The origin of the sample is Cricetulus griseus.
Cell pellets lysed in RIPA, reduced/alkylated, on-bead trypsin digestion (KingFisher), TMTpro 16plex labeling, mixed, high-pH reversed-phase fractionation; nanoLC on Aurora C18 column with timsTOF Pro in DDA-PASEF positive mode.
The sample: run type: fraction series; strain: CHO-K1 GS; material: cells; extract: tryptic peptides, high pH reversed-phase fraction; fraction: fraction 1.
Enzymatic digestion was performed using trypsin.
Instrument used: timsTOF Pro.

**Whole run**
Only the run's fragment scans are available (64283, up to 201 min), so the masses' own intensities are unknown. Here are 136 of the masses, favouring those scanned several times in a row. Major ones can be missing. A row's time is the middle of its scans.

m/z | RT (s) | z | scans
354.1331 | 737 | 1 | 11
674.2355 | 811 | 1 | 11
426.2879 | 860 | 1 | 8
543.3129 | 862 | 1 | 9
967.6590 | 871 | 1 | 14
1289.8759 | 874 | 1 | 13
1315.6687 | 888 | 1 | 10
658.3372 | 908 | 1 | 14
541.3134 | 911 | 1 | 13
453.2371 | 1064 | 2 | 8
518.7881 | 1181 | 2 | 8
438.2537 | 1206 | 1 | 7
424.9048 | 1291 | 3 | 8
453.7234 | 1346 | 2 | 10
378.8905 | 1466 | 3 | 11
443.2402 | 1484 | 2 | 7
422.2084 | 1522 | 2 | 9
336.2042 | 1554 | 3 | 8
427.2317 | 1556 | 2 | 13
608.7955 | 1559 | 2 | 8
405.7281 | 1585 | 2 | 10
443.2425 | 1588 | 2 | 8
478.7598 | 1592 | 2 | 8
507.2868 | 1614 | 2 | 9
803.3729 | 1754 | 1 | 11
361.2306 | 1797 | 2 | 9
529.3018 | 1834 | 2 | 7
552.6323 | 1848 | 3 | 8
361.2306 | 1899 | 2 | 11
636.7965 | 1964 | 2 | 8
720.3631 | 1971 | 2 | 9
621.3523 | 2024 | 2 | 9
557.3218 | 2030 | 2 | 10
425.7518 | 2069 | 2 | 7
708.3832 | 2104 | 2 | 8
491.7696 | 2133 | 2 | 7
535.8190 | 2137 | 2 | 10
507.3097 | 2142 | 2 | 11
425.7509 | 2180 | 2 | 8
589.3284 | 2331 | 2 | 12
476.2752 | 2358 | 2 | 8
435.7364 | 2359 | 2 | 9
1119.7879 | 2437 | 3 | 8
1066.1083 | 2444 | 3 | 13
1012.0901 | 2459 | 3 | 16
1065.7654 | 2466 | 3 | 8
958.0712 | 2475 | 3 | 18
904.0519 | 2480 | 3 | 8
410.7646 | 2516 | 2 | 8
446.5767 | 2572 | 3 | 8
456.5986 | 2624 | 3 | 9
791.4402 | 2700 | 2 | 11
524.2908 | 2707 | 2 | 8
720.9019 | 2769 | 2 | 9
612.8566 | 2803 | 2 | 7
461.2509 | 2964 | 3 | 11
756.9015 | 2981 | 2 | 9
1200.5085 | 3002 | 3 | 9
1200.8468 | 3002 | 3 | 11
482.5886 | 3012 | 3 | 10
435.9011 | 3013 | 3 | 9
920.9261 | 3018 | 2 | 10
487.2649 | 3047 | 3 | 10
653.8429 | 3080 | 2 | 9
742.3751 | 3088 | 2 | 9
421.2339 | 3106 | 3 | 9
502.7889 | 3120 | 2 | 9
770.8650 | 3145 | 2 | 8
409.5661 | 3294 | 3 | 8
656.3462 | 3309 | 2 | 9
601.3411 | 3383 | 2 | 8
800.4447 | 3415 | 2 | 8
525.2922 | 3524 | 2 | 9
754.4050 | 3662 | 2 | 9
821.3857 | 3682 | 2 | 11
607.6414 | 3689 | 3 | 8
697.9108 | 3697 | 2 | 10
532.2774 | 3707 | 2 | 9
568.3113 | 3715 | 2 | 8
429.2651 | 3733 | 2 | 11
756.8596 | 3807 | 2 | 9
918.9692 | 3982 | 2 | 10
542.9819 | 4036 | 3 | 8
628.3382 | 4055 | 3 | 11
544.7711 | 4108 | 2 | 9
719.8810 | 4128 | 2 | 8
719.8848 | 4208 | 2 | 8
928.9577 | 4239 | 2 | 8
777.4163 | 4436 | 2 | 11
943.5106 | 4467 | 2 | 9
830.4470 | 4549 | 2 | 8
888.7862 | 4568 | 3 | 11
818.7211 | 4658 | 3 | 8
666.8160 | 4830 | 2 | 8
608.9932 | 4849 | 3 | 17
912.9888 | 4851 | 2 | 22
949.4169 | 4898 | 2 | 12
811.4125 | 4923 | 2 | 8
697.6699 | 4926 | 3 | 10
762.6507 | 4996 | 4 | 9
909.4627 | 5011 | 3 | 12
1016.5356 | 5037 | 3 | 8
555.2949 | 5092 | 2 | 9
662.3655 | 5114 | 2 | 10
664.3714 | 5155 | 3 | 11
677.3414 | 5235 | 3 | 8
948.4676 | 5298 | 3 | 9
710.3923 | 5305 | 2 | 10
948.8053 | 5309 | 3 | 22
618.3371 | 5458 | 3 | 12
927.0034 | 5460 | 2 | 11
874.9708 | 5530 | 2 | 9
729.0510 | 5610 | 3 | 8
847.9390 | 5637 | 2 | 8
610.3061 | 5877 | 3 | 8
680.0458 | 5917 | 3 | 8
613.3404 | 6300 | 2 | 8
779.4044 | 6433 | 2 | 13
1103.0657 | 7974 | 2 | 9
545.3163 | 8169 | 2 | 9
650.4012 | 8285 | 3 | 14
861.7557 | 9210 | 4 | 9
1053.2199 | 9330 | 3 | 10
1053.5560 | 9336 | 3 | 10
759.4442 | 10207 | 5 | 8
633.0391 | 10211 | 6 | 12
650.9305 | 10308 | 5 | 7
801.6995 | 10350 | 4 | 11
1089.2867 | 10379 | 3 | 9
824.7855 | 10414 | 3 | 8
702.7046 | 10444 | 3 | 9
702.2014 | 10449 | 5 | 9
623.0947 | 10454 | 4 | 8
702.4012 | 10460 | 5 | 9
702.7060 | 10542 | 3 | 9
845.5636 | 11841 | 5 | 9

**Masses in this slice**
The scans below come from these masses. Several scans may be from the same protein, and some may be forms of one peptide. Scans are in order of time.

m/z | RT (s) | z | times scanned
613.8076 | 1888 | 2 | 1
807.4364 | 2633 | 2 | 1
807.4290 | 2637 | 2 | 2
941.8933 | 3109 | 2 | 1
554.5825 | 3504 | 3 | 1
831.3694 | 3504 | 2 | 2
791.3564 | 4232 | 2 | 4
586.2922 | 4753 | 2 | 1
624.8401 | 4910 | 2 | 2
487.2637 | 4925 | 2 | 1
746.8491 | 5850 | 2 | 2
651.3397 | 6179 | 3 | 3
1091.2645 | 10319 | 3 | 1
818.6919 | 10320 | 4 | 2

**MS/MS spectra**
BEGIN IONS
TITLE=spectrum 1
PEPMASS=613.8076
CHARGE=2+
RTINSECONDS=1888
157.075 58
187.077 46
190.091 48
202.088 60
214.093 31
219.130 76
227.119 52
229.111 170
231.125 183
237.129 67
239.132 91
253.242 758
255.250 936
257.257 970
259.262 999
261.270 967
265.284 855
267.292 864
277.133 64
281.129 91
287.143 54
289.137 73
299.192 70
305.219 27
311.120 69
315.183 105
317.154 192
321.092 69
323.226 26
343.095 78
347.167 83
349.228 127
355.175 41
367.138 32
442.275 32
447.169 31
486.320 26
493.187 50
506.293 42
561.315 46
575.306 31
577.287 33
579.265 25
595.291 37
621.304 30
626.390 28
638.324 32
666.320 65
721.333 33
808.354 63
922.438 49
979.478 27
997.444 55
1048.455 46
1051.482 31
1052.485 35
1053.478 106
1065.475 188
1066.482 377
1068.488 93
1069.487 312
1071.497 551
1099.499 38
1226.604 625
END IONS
Call: (tmtpro)-NSC(cam)ISGER
Certainty: highly likely
Fragment ions: 721.33 [y6] | 808.35 [y7] | 506.29 [b2] | 666.32 [b3] | 1052.49 [b7] | 638.32 [a3] | 1226.60 [precursor]

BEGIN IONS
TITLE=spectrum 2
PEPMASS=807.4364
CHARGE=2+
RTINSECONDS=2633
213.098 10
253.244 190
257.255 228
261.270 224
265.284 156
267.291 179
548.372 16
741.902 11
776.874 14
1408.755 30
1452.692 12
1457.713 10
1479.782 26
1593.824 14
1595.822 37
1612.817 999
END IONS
Call: (tmtpro)-GEGAGSSSEPK(tmtpro)
Certainty: about even
Fragment ions: 548.37 [y2]

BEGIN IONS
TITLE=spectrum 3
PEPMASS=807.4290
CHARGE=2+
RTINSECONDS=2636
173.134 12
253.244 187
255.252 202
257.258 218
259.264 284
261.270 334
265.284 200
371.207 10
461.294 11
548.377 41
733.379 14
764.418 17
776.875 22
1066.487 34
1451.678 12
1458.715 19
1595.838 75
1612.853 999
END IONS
Call: (tmtpro)-GEGAGSSSEPK(tmtpro)
Certainty: about even
Fragment ions: 548.38 [y2] | 1066.49 [b9]

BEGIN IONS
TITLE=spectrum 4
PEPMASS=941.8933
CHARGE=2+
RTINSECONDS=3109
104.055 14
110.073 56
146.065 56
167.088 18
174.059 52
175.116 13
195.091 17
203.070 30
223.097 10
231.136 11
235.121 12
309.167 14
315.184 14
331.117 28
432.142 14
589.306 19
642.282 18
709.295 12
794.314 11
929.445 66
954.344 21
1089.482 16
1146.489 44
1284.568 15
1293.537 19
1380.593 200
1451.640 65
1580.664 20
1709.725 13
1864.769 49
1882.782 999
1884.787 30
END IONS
Call: (ac)-MEEAPHGC(cam)PGADSAQAGR
Certainty: almost certain
Fragment ions: 175.12 [y1] | 589.31 [y6] | 929.45 [y10] | 1089.48 [y11] | 1146.49 [y12] | 642.28 [y13²⁺] | 1380.59 [y14] | 1451.64 [y15] | 1580.66 [y16] | 1709.73 [y17] | 174.06 [b1] | 432.14 [b3] | 794.31 [b7] | 954.34 [b8] | 146.07 [a1] | 1882.78 [precursor] | 104.06 [imm(M)] | 110.07 [imm(H)]

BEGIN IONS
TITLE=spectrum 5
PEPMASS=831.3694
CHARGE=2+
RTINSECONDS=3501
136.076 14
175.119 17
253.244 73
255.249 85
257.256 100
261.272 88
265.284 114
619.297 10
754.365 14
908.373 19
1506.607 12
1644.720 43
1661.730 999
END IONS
Call: (tmtpro)-NGYDC(cam)EC(cam)LGGGR
Certainty: highly likely
Fragment ions: 175.12 [y1] | 619.30 [y6] | 908.37 [y8] | 754.37 [b4] | 1661.73 [precursor] | 136.08 [imm(Y)]

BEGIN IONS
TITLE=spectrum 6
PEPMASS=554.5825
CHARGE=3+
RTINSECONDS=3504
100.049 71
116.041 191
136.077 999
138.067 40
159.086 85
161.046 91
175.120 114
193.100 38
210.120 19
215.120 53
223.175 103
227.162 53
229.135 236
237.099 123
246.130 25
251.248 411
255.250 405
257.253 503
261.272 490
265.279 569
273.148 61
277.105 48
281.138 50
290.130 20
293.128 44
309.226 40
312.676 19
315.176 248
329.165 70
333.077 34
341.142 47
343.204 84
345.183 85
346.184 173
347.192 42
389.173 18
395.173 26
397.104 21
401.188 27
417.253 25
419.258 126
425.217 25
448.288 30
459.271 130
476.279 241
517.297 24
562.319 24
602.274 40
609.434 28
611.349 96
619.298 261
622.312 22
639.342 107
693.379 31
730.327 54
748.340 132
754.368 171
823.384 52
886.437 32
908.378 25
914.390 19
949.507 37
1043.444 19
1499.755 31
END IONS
The same neutral mass as scan 5, in a different charge state and at about the same time. Shared peaks include that scan's b4, y1, y6 and y8.
Call: (tmtpro)-NGYDC(cam)EC(cam)LGGGR
Certainty: almost certain
Fragment ions: 175.12 [y1] | 346.18 [y4] | 459.27 [y5] | 619.30 [y6] | 748.34 [y7] | 908.38 [y8] | 419.26 [b1] | 476.28 [b2] | 639.34 [b3] | 754.37 [b4] | 1043.44 [b6] | 602.27 [y6-NH3] | 730.33 [y7-H2O] | 622.31 [b3-NH3] | 448.29 [a2] | 611.35 [a3] | 136.08 [imm(Y)]

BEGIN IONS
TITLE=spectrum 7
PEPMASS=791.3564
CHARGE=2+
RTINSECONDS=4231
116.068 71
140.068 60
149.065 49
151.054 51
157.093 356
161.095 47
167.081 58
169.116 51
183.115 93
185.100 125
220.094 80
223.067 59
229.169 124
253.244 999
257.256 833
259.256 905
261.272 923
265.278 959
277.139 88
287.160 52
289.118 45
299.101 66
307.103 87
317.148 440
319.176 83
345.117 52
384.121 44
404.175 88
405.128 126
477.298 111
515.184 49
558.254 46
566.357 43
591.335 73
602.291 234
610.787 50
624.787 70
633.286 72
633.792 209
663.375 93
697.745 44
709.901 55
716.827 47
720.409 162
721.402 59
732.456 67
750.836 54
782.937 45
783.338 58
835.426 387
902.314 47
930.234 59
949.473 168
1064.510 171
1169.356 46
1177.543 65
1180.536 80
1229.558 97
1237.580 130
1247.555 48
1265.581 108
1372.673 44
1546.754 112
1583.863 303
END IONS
Call: (tmtpro)-ATWGDGGDNSPSN
Certainty: almost certain
Fragment ions: 220.09 [y2] | 317.15 [y3] | 404.18 [y4] | 477.30 [b2] | 663.38 [b3] | 720.41 [b4] | 835.43 [b5] | 949.47 [b7] | 1064.51 [b8] | 1265.58 [b10] | 902.31 [y10-NH3] | 1247.56 [b10-H2O] | 1237.58 [a10]

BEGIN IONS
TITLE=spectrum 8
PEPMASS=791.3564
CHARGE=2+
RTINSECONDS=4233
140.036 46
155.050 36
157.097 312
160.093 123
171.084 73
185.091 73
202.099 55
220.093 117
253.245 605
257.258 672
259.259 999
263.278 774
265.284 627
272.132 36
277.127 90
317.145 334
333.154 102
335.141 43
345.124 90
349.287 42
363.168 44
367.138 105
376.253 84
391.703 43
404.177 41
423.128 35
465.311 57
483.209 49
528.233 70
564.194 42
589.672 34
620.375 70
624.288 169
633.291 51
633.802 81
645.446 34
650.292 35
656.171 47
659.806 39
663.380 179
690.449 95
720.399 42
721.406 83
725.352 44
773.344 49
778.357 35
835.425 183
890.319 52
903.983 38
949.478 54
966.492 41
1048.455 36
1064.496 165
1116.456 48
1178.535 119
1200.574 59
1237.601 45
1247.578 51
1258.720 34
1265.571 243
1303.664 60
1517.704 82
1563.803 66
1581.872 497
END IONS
Same precursor as scan 7 and at about the same time. The peaks in common include scan 7's b4, b5, b7, b8, b10, y2, y3 and y4.
Call: (tmtpro)-ATWGDGGDNSPSN
Certainty: almost certain
Fragment ions: 220.09 [y2] | 317.15 [y3] | 404.18 [y4] | 376.25 [b1] | 663.38 [b3] | 720.40 [b4] | 835.43 [b5] | 949.48 [b7] | 1064.50 [b8] | 1178.54 [b9] | 1265.57 [b10]

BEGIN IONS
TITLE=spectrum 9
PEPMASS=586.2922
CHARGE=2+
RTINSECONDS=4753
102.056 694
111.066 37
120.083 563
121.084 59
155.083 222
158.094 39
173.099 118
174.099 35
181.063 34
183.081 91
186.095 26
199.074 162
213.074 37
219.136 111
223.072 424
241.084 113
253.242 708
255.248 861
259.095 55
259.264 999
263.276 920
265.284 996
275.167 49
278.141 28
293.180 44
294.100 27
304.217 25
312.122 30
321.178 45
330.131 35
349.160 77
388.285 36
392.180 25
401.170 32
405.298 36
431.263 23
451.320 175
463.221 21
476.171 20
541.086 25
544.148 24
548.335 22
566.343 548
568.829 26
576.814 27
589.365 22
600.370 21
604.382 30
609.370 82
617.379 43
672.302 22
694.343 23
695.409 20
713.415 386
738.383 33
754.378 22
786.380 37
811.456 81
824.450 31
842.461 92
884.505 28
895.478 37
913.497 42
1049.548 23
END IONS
Call: (ac)-SEAEFDK(tmtpro)
Certainty: almost certain
Fragment ions: 451.32 [y1] | 566.34 [y2] | 713.42 [y3] | 842.46 [y4] | 913.50 [y5] | 259.10 [b2] | 330.13 [b3] | 548.34 [y2-H2O] | 695.41 [y3-H2O] | 824.45 [y4-H2O] | 895.48 [y5-H2O] | 241.08 [b2-H2O] | 312.12 [b3-H2O] | 102.06 [a1] | 120.08 [imm(F)]

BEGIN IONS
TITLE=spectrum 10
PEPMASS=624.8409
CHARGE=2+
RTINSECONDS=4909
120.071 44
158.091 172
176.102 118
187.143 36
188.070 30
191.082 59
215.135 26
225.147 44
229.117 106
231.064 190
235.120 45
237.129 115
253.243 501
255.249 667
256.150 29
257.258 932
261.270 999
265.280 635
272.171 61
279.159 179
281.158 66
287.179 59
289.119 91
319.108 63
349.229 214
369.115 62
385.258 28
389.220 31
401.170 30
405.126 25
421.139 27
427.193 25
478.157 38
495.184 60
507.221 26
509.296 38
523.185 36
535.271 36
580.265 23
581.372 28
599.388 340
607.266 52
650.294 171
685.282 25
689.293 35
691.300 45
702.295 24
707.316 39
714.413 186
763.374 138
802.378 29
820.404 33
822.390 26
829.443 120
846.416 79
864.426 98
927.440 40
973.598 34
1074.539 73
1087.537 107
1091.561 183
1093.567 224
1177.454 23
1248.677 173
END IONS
Call: (tmtpro)-DDDLTIPR
Certainty: almost certain
Fragment ions: 272.17 [y2] | 385.26 [y3] | 599.39 [y5] | 714.41 [y6] | 829.44 [y7] | 535.27 [b2] | 650.29 [b3] | 763.37 [b4] | 864.43 [b5] | 158.09 [y1-NH3] | 581.37 [y5-H2O] | 846.42 [b5-H2O] | 1248.68 [precursor]

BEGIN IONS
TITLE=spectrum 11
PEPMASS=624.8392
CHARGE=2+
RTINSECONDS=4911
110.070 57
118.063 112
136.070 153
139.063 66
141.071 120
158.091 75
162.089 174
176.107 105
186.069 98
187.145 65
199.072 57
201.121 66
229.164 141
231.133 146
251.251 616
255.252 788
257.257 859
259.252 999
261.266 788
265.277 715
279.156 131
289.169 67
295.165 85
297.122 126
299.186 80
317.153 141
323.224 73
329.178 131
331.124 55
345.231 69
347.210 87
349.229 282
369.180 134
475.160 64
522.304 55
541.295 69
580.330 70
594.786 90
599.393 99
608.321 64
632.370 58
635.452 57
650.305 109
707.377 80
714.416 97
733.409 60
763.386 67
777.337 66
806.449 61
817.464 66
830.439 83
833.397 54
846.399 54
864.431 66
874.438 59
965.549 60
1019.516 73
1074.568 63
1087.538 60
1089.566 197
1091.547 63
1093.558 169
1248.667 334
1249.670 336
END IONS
The same precursor as scan 10 and at about the same time. Recurring here: scan 10's b3, b4, b5, y5 and y6.
Call: (tmtpro)-DDDLTIPR
Certainty: more likely than not
Fragment ions: 599.39 [y5] | 714.42 [y6] | 650.31 [b3] | 763.39 [b4] | 864.43 [b5] | 1074.57 [b7] | 158.09 [y1-NH3]

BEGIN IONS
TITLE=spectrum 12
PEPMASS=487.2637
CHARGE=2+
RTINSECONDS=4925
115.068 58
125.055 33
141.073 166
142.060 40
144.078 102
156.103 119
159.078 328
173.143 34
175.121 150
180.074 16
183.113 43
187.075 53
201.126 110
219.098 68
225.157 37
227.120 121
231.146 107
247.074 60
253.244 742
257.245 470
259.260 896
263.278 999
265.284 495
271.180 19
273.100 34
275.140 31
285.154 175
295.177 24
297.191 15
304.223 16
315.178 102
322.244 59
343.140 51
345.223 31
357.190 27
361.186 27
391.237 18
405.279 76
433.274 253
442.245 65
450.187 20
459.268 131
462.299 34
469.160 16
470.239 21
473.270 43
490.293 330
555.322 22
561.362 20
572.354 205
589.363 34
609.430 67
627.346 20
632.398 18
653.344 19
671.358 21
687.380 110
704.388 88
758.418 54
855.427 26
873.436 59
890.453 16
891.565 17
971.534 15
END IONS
Call: no confident match
Some peaks fit a peptide that may have been co-isolated: (tmtpro)-QGVDADINGLR (3+), giving 175.12 [y1] | 345.22 [y3] | 459.27 [y4] | 490.29 [b2] | 572.35 [y5] | 589.36 [b3] | 687.38 [y6] | 704.39 [b4] | 758.42 [y7] | 890.45 [b6]

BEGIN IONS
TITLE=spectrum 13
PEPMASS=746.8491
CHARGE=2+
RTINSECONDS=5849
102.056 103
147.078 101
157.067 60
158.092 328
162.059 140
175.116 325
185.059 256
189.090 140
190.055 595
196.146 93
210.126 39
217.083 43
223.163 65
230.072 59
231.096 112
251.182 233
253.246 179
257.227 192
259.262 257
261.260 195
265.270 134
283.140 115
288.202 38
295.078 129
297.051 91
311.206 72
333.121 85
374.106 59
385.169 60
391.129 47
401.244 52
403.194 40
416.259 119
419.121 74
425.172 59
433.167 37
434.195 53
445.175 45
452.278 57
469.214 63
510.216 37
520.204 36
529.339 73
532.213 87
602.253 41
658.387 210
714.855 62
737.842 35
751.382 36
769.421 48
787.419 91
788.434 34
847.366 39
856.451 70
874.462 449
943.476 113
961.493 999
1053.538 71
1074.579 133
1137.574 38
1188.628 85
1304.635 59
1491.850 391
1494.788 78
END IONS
Call: (ac)-M(ox)DNLSSEEIQLR
Certainty: almost certain
Fragment ions: 175.12 [y1] | 288.20 [y2] | 416.26 [y3] | 529.34 [y4] | 658.39 [y5] | 787.42 [y6] | 874.46 [y7] | 961.49 [y8] | 1074.58 [y9] | 1188.63 [y10] | 190.06 [b1] | 419.12 [b3] | 532.21 [b4] | 158.09 [y1-NH3] | 769.42 [y6-H2O] | 856.45 [y7-H2O] | 943.48 [y8-H2O] | 162.06 [a1] | 391.13 [a3] | 714.86 [precursor-CH4SO²⁺] | 737.84 [precursor-H2O²⁺] | 217.08 [SE internal] | 102.06 [imm(E)]

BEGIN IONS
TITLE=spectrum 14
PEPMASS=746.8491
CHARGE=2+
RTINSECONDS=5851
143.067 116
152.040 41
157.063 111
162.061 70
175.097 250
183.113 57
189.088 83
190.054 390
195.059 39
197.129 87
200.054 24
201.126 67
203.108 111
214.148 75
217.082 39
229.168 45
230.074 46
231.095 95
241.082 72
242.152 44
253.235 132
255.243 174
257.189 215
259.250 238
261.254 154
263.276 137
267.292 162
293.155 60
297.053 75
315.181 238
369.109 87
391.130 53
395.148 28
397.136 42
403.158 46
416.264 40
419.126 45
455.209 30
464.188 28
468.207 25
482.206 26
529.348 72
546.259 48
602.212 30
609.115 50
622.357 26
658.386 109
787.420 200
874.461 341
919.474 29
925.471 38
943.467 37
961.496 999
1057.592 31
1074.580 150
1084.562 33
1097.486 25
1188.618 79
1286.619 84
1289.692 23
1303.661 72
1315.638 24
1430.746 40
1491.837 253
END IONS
The same precursor as scan 13 and at about the same time. Shared peaks include that scan's y3, y4, y5, y6, y7, y8, y9 and y10.
Call: (ac)-M(ox)DNLSSEEIQLR
Certainty: almost certain
Fragment ions: 416.26 [y3] | 529.35 [y4] | 658.39 [y5] | 787.42 [y6] | 874.46 [y7] | 961.50 [y8] | 1074.58 [y9] | 1188.62 [y10] | 1303.66 [y11] | 190.05 [b1] | 419.13 [b3] | 943.47 [y8-H2O] | 1286.62 [y11-NH3] | 241.08 [b2-CH4SO] | 468.21 [b4-CH4SO] | 602.21 [b5-NH3] | 162.06 [a1] | 391.13 [a3] | 189.09 [SE-CO internal] | 217.08 [SE internal] | 242.15 [IQ internal]

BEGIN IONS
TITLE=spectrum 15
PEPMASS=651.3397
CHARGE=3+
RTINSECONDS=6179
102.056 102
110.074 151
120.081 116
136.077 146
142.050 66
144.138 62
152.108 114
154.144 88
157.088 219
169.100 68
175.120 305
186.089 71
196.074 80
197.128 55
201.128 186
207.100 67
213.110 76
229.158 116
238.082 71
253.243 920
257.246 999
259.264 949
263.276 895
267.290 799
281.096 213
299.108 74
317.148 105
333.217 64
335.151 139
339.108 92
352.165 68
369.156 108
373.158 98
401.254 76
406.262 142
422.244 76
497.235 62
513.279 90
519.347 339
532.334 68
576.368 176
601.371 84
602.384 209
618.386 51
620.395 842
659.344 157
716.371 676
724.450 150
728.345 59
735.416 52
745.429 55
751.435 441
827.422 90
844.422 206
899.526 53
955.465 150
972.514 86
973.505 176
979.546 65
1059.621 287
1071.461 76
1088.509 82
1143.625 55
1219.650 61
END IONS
Call: (tmtpro)-TITMLDEQGEQLNR
Certainty: almost certain
Fragment ions: 175.12 [y1] | 659.34 [y5] | 716.37 [y6] | 844.42 [y7] | 1088.51 [y9] | 406.26 [b1] | 519.35 [b2] | 620.40 [b3] | 751.44 [b4] | 979.55 [b6] | 513.28 [y4-NH3] | 955.47 [y8-H2O] | 1071.46 [y9-NH3] | 602.38 [b3-H2O] | 102.06 [imm(E)]

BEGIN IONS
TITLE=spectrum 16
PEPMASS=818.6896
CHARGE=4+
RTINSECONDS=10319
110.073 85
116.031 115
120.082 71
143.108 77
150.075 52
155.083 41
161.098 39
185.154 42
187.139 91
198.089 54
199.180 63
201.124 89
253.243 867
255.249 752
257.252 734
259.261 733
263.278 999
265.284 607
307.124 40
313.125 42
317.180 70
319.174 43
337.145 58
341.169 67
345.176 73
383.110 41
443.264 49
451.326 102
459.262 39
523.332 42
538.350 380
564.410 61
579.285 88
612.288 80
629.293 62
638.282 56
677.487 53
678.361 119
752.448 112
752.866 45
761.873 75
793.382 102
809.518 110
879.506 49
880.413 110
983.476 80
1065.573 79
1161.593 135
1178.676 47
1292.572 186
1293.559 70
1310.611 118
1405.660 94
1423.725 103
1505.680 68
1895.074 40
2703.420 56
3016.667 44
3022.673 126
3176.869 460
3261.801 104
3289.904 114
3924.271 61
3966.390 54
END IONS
Call: (tmtpro)-GGC(cam)VDSTNQSLVLLLMTLGQQDVSK(tmtpro)
Certainty: highly likely
Fragment ions: 451.33 [y1] | 538.35 [y2] | 752.45 [y4] | 1065.57 [y7] | 1178.68 [y8] | 579.29 [b3] | 678.36 [b4] | 793.38 [b5] | 880.41 [b6] | 1310.61 [b10] | 1292.57 [b10-H2O] | 1293.56 [b10-NH3] | 1405.66 [b11-H2O]

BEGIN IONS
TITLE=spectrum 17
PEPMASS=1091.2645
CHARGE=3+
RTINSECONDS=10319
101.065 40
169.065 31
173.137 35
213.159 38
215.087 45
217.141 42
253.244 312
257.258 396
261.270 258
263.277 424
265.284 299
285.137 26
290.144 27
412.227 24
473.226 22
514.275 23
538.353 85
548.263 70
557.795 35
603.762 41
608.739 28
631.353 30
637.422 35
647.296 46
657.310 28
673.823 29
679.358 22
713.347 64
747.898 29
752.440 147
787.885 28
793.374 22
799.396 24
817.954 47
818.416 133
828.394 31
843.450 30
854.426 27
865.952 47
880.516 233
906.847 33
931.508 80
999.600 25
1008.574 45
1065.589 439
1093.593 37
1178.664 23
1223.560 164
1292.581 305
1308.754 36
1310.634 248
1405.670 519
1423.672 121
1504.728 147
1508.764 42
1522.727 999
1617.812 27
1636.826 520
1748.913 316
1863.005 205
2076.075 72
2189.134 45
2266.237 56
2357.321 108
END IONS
The same neutral mass as scan 16, in a different charge state and at about the same time. The peaks in common include scan 16's b5, y2, y4, y7 and y8.
Call: (tmtpro)-GGC(cam)VDSTNQSLVLLLMTLGQQDVSK(tmtpro)
Certainty: highly likely
Fragment ions: 538.35 [y2] | 637.42 [y3] | 752.44 [y4] | 880.52 [y5] | 1008.57 [y6] | 1065.59 [y7] | 1178.66 [y8] | 793.37 [b5] | 1223.56 [b9] | 1423.67 [b11] | 1522.73 [b12] | 1748.91 [b14] | 631.35 [y9-H2O²⁺] | 1292.58 [b10-H2O] | 1405.67 [b11-H2O] | 1504.73 [b12-H2O] | 1617.81 [b13-H2O] | 2076.08 [b17-H2O] | 2189.13 [b18-H2O] | 213.16 [LV internal]

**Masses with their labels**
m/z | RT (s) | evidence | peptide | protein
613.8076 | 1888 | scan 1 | (tmtpro)-NSC(cam)ISGER | Lgalsl
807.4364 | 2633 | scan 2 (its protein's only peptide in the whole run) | (tmtpro)-GEGAGSSSEPK(tmtpro) (uncertain) | Pja1, if the peptide is right (rests on one peptide)
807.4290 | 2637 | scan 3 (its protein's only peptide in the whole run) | (tmtpro)-GEGAGSSSEPK(tmtpro) (uncertain) | Pja1, if the peptide is right (rests on one peptide)
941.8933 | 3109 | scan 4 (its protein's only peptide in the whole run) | (ac)-MEEAPHGC(cam)PGADSAQAGR | NUBP1 (rests on one peptide)
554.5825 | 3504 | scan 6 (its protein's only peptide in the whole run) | (tmtpro)-NGYDC(cam)EC(cam)LGGGR | Phpt1 (rests on one peptide)
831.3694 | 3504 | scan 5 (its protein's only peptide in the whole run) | (tmtpro)-NGYDC(cam)EC(cam)LGGGR | Phpt1 (rests on one peptide)
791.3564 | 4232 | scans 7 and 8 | (tmtpro)-ATWGDGGDNSPSN | Synaptosomal-associated protein (A0A8C2N1W2)
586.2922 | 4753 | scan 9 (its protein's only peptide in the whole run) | (ac)-SEAEFDK(tmtpro) | Oxr1 (rests on one peptide)
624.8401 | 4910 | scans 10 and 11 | (tmtpro)-DDDLTIPR | Dr1
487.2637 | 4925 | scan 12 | unassigned | -
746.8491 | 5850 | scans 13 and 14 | (ac)-M(ox)DNLSSEEIQLR | Synaptosomal-associated protein (A0A8C2N1W2)
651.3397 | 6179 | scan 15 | (tmtpro)-TITMLDEQGEQLNR | Synaptosomal-associated protein (A0A8C2N1W2)
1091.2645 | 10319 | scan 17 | (tmtpro)-GGC(cam)VDSTNQSLVLLLMTLGQQDVSK(tmtpro) | Rcl1
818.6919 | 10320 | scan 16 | (tmtpro)-GGC(cam)VDSTNQSLVLLLMTLGQQDVSK(tmtpro) | Rcl1

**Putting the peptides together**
- Scans 7, 8, 13, 14 and 15: 3 peptides of Synaptosomal-associated protein (A0A8C2N1W2). These scans cover residues 1-12, 41-54 and 112-124 of its 221 residues.